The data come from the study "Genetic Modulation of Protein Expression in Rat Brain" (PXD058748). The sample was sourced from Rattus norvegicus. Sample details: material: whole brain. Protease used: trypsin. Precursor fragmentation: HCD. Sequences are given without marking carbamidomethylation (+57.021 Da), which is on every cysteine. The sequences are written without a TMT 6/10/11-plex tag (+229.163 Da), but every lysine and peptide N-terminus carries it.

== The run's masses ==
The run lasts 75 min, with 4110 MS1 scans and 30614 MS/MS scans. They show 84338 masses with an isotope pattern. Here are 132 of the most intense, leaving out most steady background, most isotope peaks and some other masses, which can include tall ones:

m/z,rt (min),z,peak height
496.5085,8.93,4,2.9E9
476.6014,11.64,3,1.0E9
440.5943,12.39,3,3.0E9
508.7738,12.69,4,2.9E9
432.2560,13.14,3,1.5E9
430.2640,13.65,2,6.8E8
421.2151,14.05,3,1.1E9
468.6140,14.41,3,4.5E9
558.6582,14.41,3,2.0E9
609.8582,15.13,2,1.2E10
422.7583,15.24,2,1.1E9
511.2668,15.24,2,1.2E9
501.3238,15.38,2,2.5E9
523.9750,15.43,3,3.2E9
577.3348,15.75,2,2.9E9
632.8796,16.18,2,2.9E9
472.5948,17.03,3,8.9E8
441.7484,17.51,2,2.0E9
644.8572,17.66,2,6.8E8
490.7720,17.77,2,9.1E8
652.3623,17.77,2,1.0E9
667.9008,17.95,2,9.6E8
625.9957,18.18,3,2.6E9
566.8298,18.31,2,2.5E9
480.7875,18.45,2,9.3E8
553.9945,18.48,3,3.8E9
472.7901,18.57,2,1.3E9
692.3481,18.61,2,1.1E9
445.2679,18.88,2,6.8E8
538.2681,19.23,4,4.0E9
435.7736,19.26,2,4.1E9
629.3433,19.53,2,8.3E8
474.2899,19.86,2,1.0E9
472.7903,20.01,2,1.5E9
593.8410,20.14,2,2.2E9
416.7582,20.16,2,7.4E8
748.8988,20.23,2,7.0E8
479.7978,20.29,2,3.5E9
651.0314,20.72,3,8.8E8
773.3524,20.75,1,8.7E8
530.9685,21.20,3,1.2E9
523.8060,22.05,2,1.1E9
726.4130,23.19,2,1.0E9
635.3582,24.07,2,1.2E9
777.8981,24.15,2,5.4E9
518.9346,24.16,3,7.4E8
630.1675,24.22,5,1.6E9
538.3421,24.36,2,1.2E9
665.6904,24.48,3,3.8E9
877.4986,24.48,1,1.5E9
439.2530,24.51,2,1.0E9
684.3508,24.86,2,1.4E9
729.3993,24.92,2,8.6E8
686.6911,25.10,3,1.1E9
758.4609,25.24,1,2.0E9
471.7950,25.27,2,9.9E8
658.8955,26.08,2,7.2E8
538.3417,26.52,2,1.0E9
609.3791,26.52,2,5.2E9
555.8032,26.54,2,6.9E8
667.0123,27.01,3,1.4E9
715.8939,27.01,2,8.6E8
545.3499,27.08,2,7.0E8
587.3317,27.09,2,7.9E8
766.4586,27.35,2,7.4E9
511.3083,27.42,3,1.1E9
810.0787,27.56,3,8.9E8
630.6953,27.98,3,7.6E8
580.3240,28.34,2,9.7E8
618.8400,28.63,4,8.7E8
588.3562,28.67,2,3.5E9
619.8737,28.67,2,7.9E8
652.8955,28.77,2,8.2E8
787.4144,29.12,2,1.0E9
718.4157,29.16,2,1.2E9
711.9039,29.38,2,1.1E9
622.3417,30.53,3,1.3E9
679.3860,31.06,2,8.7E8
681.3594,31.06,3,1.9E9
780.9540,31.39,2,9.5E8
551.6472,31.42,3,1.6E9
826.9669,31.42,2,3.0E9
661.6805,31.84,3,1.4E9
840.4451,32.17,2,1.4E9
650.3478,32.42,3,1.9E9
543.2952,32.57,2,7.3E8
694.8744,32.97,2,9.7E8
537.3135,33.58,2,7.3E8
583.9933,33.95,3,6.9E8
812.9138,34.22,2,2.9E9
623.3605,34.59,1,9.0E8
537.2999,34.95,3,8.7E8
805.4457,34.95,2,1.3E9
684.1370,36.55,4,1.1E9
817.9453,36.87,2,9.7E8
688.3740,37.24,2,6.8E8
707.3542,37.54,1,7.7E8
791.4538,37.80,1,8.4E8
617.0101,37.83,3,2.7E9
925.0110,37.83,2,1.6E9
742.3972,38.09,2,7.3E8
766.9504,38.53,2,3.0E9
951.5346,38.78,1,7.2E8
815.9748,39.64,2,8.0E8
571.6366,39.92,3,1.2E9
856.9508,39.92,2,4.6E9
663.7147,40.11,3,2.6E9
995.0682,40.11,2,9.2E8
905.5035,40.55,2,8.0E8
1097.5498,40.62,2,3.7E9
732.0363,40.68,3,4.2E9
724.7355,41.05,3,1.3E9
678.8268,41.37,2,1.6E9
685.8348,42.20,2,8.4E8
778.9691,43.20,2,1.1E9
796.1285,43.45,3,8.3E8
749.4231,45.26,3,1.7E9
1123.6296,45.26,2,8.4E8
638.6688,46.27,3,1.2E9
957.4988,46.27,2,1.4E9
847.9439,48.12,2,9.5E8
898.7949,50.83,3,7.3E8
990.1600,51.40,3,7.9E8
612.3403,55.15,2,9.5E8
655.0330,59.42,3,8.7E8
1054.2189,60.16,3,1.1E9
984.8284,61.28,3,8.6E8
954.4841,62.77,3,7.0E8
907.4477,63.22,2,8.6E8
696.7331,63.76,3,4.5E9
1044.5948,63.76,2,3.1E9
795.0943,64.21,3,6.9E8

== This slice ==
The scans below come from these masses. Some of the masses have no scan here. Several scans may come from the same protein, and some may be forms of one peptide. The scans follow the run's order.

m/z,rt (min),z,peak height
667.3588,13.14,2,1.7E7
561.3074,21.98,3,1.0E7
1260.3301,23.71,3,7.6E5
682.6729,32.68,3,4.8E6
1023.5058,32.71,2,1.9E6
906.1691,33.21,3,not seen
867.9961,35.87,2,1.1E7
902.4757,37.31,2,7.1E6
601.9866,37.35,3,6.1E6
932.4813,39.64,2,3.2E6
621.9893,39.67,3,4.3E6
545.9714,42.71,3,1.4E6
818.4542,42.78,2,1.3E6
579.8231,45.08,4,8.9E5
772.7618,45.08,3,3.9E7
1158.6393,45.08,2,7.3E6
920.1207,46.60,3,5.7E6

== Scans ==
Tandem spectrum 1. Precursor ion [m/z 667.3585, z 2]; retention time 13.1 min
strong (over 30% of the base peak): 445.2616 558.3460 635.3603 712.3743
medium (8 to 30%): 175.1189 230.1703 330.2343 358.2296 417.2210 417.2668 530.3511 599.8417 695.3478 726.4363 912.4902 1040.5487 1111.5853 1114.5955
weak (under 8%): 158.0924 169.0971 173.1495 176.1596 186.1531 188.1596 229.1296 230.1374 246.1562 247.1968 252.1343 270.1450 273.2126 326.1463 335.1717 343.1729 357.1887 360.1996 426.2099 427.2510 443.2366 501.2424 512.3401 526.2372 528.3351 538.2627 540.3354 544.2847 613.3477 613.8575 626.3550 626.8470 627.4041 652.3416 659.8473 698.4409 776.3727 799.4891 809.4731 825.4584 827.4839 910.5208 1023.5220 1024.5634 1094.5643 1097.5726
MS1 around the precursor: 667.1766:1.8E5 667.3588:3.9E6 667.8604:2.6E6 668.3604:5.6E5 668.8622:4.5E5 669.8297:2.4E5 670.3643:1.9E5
Assigned peaks: 175.12 = y1 +R; 246.16 = y2 +A; 360.20 = y3 +N; 776.37 = y7; 358.23 = b1 +Q; 445.26 = b2 +S; 558.35 = b3 +I; 726.44 = b5 +PA; 827.48 = b6 +T; 158.09 = y1-17; 229.13 = y2-17; 343.17 = y3-17; 443.24 = y4-64; 544.28 = y5-64; 712.37 = y7-64; 825.46 = y8-64; 912.49 = y9-64; 427.25 = b2-18; 540.34 = b3-18; 809.47 = b6-18; 910.52 = b7-64; 1024.56 = b8-64; 330.23 = a1; 417.27 = a2; 530.35 = a3; 698.44 = a5; 799.49 = a6; 635.36 = precursor-64(2+); 252.13 = int PAT-18; 270.15 = int PAT; 230.17 = cleaved tag
Suggested sequence: QSIPATM[Oxidation]NAR - near certain, 99%
Protein: Tenascin-R (Tnr, Q05546)

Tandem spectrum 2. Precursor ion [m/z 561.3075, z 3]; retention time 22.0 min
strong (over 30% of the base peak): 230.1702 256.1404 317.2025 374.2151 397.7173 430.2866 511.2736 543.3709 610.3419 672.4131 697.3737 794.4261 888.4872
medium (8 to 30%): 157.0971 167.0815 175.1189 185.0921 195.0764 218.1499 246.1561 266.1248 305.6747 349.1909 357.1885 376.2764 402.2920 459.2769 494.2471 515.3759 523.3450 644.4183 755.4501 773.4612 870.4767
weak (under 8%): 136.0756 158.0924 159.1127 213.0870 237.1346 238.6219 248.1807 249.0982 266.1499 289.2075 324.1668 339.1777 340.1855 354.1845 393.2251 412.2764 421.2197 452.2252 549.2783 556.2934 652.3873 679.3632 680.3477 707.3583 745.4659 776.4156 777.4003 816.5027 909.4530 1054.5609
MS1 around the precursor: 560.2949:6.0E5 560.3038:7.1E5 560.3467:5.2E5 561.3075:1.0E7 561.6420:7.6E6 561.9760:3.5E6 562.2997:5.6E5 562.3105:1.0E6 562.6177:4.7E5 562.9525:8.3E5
Assigned peaks: 175.12 = y1 +R; 246.16 = y2 +A; 374.22 = y3 +Q; 511.27 = y4 +H; 256.14 = y4(2+); 610.34 = y5 +V; 305.67 = y5(2+); 697.37 = y6 +S; 349.19 = y6(2+); 794.43 = y7 +P; 397.72 = y7(2+); 909.45 = y8 +D; 317.20 = b1 +S; 430.29 = b2 +I; 543.37 = b3 +L; 672.41 = b4 +E; 773.46 = b5 +T; 888.49 = b6 +D; 158.09 = y1-17; 357.19 = y3-17; 494.25 = y4-17; 679.36 = y6-18; 680.35 = y6-17; 340.19 = y6-18(2+); 776.42 = y7-18; 777.40 = y7-17; 412.28 = b2-18; 755.45 = b5-18; 870.48 = b6-18; 1054.56 = b8-18; 289.21 = a1; 402.29 = a2; 515.38 = a3; 644.42 = a4; 745.47 = a5; 157.10 = int PS-28; 167.08 = int PS-18; 185.09 = int PS; 213.09 = int DP; 237.13 = int VH; 266.12 = int HQ; 324.17 = int SVH; 421.22 = int PSVH; 452.23 = int SVHQ; 549.28 = int PSVHQ; 230.17 = cleaved tag
Suggested sequence: SILETDPSVHQAR - near certain, 99%
Protein: Tetratricopeptide repeat domain 1 (Ttc1, A0ABK0LFF9)

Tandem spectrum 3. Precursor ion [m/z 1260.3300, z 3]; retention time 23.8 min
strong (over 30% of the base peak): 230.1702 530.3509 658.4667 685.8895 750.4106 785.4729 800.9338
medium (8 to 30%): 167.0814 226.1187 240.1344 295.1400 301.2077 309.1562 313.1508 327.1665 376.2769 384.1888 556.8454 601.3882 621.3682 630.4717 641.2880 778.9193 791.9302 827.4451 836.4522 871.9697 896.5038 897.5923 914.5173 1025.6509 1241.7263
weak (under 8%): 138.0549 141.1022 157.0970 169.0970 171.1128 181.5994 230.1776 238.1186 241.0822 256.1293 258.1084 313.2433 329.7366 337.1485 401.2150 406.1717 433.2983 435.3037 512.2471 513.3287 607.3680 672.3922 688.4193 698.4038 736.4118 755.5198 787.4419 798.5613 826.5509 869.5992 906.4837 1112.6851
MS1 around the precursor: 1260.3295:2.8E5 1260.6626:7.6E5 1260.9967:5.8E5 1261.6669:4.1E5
Assigned peaks: 376.28 = y1 +K; 433.30 = y2 +G; 530.35 = y3 +P; 601.39 = y4 +A; 688.42 = y5 +S; 785.47 = y6 +P; 914.52 = y7 +E; 301.21 = b1 +A; 658.47 = b2 +K; 329.74 = b2(2+); 755.52 = b3 +P; 826.55 = b4 +A; 897.59 = b5 +A; 1025.65 = b6 +Q; 513.33 = b6(2+); 1112.69 = b7 +S; 556.85 = b7(2+); 1241.73 = b8 +E; 621.37 = b8(2+); 685.89 = b9(2+) +E; 750.41 = b10(2+) +E; 800.93 = b11(2+) +T; 836.45 = b12(2+) +A; 871.97 = b13(2+) +A; 896.50 = y7-18; 791.93 = b11-18(2+); 827.45 = b12-18(2+); 906.48 = b14-18(2+); 630.47 = a2; 798.56 = a4; 869.60 = a5; 141.10 = int PA-28; 169.10 = int PA; 226.12 = int PQ; 238.12 = int ASP-18; 240.13 = int PAA; 256.13 = int ASP; 258.11 = int QE; 295.14 = int PQS-18; 309.16 = int TPQ-18; 313.15 = int PQS; 327.17 = int TPQ; 384.19 = int PQSA; 512.25 = int PQSAQ; 641.29 = int PQSAQE; 230.17 = cleaved tag
Suggested sequence: AKPAAQSEEETAASPAASPTPQSAQEPSAPGK - near certain, 99%
Protein: Eukaryotic translation initiation factor 3 subunit B (Eif3b, Q4G061)

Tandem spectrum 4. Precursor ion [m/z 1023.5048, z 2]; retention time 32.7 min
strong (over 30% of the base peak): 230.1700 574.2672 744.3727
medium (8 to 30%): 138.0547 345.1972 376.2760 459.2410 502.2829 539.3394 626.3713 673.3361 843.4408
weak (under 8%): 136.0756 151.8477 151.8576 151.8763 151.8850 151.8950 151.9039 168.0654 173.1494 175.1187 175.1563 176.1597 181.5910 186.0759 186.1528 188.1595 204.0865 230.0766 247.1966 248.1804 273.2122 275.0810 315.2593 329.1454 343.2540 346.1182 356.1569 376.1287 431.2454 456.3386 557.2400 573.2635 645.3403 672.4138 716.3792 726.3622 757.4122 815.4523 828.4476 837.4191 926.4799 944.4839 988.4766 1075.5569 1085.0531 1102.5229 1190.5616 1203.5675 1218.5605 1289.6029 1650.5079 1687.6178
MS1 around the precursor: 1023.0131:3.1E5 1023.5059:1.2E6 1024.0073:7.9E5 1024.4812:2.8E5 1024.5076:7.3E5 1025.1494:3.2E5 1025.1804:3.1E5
Assigned peaks: 376.28 = y1 +K; 539.34 = y2 +Y; 626.37 = y3 +S; 757.41 = y4 +M; 828.45 = y5 +A; 988.48 = y6 +C; 1102.52 = y7 +N; 1203.57 = y8 +T; 345.20 = b1 +D; 459.24 = b2 +N; 574.27 = b3 +D; 673.34 = b4 +V; 744.37 = b5 +A; 843.44 = b6 +V; 944.48 = b7 +T; 1218.56 = b9 +NC; 1289.60 = b10 +A; 557.24 = b3-17; 726.36 = b5-18; 926.48 = b7-18; 431.25 = a2; 645.34 = a4; 716.38 = a5; 1190.56 = a9; 230.08 = int ND; 275.08 = int NC; 329.15 = int NDV; 346.12 = int NCA; 376.13 = int TNC; 136.08 = Y immonium; 230.17 = cleaved tag
Suggested sequence: DNDVAVTNCAMSYK - near certain, 99%
Protein: Tenascin-R (Tnr, Q05546)

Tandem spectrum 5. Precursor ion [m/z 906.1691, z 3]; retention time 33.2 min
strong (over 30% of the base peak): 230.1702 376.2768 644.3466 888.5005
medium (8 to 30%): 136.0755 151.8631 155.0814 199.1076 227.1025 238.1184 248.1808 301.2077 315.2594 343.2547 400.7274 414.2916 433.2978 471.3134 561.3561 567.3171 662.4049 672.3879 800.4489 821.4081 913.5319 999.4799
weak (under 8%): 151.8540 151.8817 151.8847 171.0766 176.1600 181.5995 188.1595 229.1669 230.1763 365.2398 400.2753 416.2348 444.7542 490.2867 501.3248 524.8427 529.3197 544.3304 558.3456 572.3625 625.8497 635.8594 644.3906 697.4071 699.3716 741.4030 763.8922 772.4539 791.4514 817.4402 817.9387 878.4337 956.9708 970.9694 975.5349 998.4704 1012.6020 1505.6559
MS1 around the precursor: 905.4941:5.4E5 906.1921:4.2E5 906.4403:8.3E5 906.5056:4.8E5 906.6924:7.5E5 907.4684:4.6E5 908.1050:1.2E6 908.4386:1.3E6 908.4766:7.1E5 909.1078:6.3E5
Assigned peaks: 376.28 = y1 +K; 524.84 = y5(2+); 817.44 = y10(2+); 343.25 = b1 +I; 471.31 = b2 +Q; 558.35 = b3 +S; 672.39 = b4 +N; 800.45 = b5 +Q; 913.53 = b6 +L; 1012.60 = b7 +V; 315.26 = a1; 644.39 = a4; 772.45 = a5; 230.17 = cleaved tag; 817.94 = y10(2+) M+1
Suggested sequence: IQSNQLVAPEDEDSDIKK - near certain, 99%
Protein: Ras-specific guanine nucleotide-releasing factor 1 (Rasgrf1, P28818)

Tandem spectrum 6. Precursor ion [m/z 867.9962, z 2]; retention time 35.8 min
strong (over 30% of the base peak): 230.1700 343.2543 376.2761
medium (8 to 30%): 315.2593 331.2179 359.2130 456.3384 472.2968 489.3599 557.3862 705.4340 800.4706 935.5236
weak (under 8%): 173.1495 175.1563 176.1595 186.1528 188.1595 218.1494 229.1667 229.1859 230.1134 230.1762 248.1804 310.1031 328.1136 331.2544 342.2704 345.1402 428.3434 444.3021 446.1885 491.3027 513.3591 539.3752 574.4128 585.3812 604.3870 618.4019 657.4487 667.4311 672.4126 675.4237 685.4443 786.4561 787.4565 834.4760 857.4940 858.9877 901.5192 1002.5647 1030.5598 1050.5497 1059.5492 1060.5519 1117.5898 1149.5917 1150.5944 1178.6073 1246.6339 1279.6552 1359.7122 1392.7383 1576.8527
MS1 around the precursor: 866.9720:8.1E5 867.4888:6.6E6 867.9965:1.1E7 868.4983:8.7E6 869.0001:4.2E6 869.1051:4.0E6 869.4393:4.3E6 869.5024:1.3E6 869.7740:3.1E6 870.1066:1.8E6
Assigned peaks: 376.28 = y1 +K; 489.36 = y2 +L; 618.40 = y3 +E; 705.43 = y4 +S; 834.48 = y5 +E; 935.52 = y6 +T; 1050.55 = y7 +D; 1178.61 = y8 +Q; 1279.66 = y9 +T; 1392.74 = y10 +I; 343.25 = b1 +L; 456.34 = b2 +I; 557.39 = b3 +T; 685.44 = b4 +Q; 800.47 = b5 +D; 901.52 = b6 +T; 1030.56 = b7 +E; 1117.59 = b8 +S; 1246.63 = b9 +E; 1359.71 = b10 +L; 539.38 = b3-18; 667.43 = b4-18; 315.26 = a1; 428.34 = a2; 657.45 = a4; 1002.56 = a7; 858.99 = precursor-18(2+); 230.11 = int TQ; 345.14 = int TQD; 446.19 = int TQDT; 230.17 = cleaved tag
Suggested sequence: LITQDTESELK - near certain, 99%
Protein: Signal transducer and activator of transcription 5A (Stat5a, Q62771) (or a close relative)

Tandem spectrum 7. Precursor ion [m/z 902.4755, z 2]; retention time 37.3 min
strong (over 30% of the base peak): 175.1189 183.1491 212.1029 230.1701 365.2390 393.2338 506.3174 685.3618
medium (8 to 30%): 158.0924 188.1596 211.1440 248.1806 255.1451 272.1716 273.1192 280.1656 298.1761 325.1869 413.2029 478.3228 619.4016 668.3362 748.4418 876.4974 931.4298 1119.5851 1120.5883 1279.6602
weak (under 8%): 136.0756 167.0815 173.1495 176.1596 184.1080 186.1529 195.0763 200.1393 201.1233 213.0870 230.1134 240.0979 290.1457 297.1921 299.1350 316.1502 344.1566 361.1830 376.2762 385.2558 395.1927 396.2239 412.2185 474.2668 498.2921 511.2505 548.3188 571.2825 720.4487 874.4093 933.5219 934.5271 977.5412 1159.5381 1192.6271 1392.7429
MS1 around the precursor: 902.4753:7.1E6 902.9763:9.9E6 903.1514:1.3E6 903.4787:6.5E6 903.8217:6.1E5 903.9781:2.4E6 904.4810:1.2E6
Assigned peaks: 175.12 = y1 +R; 290.15 = y2 +D; 361.18 = y3 +A; 474.27 = y4 +I; 685.36 = y6 +PN; 393.23 = b1 +Y; 506.32 = b2 +L; 619.40 = b3 +L; 748.44 = b4 +E; 876.50 = b5 +Q; 933.52 = b6 +G; 1119.59 = b8 +AD; 158.09 = y1-17; 273.12 = y2-17; 344.16 = y3-17; 571.28 = y5-17; 668.34 = y6-17; 365.24 = a1; 478.32 = a2; 720.45 = a4; 184.11 = int PN-28; 212.10 = int PN; 213.09 = int DP; 325.19 = int PNI; 396.22 = int PNIA; 511.25 = int PNIAD; 136.08 = Y immonium; 230.17 = cleaved tag; 934.53 = b6 M+1
Suggested sequence: YLLEQGADPNIADR - near certain, 99%
Protein: Ankyrin repeat domain-containing protein 34A (Ankrd34a, Q5BJT1)

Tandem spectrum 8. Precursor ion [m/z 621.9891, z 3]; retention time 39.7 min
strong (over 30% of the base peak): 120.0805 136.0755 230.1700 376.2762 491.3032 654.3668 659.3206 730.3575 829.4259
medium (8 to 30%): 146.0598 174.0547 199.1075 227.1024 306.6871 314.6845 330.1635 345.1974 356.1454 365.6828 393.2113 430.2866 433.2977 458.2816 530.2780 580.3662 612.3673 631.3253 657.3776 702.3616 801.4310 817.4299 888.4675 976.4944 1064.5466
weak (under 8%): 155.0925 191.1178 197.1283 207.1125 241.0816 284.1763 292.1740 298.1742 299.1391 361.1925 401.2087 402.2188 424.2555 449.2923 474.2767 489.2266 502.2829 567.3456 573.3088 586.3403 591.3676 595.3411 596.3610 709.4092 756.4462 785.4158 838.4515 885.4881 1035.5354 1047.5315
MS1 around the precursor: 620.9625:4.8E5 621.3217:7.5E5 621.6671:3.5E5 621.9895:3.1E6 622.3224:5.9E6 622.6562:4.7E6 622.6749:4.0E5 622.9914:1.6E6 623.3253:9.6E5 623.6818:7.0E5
Assigned peaks: 376.28 = y1 +K; 491.30 = y2 +D; 654.37 = y3 +Y; 817.43 = y4 +Y; 888.47 = y5 +A; 1035.54 = y6 +F; 345.20 = b1 +D; 402.22 = b2 +G; 530.28 = b3 +Q; 659.32 = b4 +E; 730.36 = b5 +A; 829.43 = b6 +V; 976.49 = b7 +F; 1047.53 = b8 +A; 474.28 = y2-17; 502.28 = a3; 631.33 = a4; 702.36 = a5; 801.43 = a6; 120.08 = F immonium; 136.08 = Y immonium; 230.17 = cleaved tag
Suggested sequence: DGQEAVFAYYDK - near certain, 99%
Protein: Tenascin-R (Tnr, Q05546)

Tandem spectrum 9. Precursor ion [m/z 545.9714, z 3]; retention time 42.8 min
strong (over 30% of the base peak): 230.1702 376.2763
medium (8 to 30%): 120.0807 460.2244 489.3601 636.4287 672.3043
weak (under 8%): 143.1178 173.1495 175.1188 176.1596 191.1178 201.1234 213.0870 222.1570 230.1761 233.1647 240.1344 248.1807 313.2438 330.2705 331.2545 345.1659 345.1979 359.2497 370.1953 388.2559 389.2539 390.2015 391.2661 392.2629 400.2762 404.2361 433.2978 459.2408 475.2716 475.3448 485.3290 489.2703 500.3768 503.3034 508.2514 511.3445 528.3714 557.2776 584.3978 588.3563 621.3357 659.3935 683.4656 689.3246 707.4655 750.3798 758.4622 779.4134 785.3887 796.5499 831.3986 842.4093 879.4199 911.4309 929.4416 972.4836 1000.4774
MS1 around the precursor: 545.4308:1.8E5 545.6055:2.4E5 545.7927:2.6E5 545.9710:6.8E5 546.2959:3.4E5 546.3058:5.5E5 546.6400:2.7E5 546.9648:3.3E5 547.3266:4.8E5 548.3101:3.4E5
Assigned peaks: 376.28 = y1 +K; 489.36 = y2 +L; 636.43 = y3 +F; 707.47 = y4 +A; 345.20 = b1 +D; 460.22 = b2 +D; 557.28 = b3 +P; 672.30 = b4 +D; 785.39 = b5 +L; 842.41 = b6 +G; 929.44 = b7 +S; 1000.48 = b8 +A; 359.25 = y1-17; 911.43 = b7-18; 972.48 = a8; 213.09 = int DP; 120.08 = F immonium; 230.17 = cleaved tag
Suggested sequence: DDPDLGSAFLK - near certain, 99%
Protein: ArfGAP with SH3 domain, ankyrin repeat and PH domain 2 (Asap2, A0A8I6GLF1)

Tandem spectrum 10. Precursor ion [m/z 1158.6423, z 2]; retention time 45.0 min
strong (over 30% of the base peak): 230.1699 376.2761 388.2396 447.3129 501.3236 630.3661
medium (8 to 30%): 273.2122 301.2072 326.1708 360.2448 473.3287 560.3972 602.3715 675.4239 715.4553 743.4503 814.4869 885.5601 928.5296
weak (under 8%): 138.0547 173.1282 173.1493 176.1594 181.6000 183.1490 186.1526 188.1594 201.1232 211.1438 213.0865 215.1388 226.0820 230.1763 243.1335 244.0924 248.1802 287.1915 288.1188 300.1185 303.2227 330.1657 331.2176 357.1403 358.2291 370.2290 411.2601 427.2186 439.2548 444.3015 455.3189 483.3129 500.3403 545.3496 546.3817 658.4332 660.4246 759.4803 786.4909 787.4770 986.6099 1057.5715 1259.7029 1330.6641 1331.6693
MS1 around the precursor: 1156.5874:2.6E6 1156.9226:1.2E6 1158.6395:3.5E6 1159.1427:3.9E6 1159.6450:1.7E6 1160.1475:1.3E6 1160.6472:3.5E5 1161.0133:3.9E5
Assigned peaks: 376.28 = y1 +K; 447.31 = y2 +A; 560.40 = y3 +I; 675.42 = y4 +D; 885.56 = y6 +PL; 986.61 = y7 +T; 1259.70 = y10 +SGE; 301.21 = b1 +A; 388.24 = b2 +S; 501.32 = b3 +I; 630.37 = b4 +E; 743.45 = b5 +I; 814.49 = b6 +A; 928.53 = b7 +N; 1057.57 = b8 +E; 1330.66 = b11 +SGE; 370.23 = b2-18; 483.31 = b3-18; 273.21 = a1; 360.24 = a2; 473.33 = a3; 602.37 = a4; 715.46 = a5; 786.49 = a6; 173.13 = int SI-28; 183.15 = int PL-28; 201.12 = int SI; 211.14 = int PL; 215.14 = int IE-28; 226.08 = int NE-18; 243.13 = int IE; 244.09 = int NE; 288.12 = int GET; 326.17 = int PLD; 330.17 = int SIE; 427.22 = int TPLD; 439.25 = int PLDI; 230.17 = cleaved tag; 1331.67 = b11 M+1
Suggested sequence: ASIEIANESGETPLDIAK - near certain, 99%
Protein: ArfGAP with SH3 domain, ankyrin repeat and PH domain 2 (Asap2, A0A8I6GLF1)

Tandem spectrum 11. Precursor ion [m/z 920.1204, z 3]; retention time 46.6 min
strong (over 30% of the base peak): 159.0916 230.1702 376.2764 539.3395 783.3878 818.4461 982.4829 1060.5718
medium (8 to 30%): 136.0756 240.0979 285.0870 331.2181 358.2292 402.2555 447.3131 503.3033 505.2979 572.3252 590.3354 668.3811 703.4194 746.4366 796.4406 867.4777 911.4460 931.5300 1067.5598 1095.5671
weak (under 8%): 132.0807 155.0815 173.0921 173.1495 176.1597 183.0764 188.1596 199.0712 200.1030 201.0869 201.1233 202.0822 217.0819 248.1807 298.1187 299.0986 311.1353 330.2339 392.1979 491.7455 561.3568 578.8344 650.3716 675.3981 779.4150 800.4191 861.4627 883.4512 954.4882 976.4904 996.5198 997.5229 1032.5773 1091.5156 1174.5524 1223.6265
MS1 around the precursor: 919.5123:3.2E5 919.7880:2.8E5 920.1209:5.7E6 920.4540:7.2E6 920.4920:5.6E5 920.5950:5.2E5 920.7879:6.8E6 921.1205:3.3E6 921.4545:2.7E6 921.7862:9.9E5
Assigned peaks: 376.28 = y1 +K; 539.34 = y2 +Y; 668.38 = y3 +E; 796.44 = y4 +Q; 867.48 = y5 +A; 996.52 = y6 +E; 1067.56 = y7 +A; 331.22 = b1 +T; 402.26 = b2 +A; 503.30 = b3 +T; 590.34 = b4 +S; 703.42 = b5 +L; 818.45 = b6 +D; 931.53 = b7 +L; 1060.57 = b8 +E; 650.37 = y3-18; 779.42 = y4-17; 572.33 = b4-18; 1032.58 = a8; 155.08 = int AT-18; 173.09 = int AT; 183.08 = int EA-18; 199.07 = int SE-18; 200.10 = int AQ; 201.09 = int EA; 201.12 = int SL; 202.08 = int NS; 217.08 = int SE; 136.08 = Y immonium; 159.09 = W immonium; 230.17 = cleaved tag; 997.52 = y6 M+1
Suggested sequence: TATSLDLEWDNSEAEAQEYK - near certain, 99%
Protein: Tenascin-R (Tnr, Q05546)
Probable second peptide in the scan: QFYDQALQQAVM[Oxidation]DDDANNAK, charge 3, m/z 920.45; its peaks: 447.31 = y2; 505.30 = b2; 561.36 = y3; 675.40 = y4; 746.44 = y5; 783.39 = b4; 861.46 = y6; 911.45 = b5; 976.49 = y7; 982.48 = b6; 1091.52 = y8; 1095.57 = b7; 1223.63 = b8

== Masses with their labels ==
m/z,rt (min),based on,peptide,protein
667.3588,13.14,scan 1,QSIPATM[Oxidation]NAR,Tnr
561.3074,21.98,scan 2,SILETDPSVHQAR,Ttc1
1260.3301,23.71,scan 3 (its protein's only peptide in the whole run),AKPAAQSEEETAASPAASPTPQSAQEPSAPGK,Eif3b (rests on one peptide)
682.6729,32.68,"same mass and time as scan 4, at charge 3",DNDVAVTNCAMSYK,Tnr
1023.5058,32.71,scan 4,DNDVAVTNCAMSYK,Tnr
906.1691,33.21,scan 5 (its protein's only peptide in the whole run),IQSNQLVAPEDEDSDIKK,Rasgrf1 (rests on one peptide)
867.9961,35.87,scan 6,LITQDTESELK,Stat5a (or a close relative)
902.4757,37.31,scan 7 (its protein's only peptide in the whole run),YLLEQGADPNIADR,Ankrd34a (rests on one peptide)
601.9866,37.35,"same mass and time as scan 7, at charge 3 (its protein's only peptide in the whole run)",YLLEQGADPNIADR,Ankrd34a (rests on one peptide)
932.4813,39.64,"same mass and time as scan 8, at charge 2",DGQEAVFAYYDK,Tnr
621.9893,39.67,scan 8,DGQEAVFAYYDK,Tnr
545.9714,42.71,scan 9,DDPDLGSAFLK,Asap2
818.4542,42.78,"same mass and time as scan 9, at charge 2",DDPDLGSAFLK,Asap2
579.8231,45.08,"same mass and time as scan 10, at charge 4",ASIEIANESGETPLDIAK,Asap2
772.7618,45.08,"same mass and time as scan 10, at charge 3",ASIEIANESGETPLDIAK,Asap2
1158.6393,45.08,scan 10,ASIEIANESGETPLDIAK,Asap2
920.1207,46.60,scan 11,TATSLDLEWDNSEAEAQEYK,Tnr

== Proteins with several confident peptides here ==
- Scans 1, 4, 8 and 11: 4 peptides of Tenascin-R (Tnr, Q05546). These scans cover residues 605-624, 673-682, 1230-1241 and 1280-1293 of its 1356 residues.
- Scans 9 and 10: 2 peptides of ArfGAP with SH3 domain, ankyrin repeat and PH domain 2 (Asap2, A0A8I6GLF1). These scans cover residues 90-100 and 648-665 of its 1003 residues.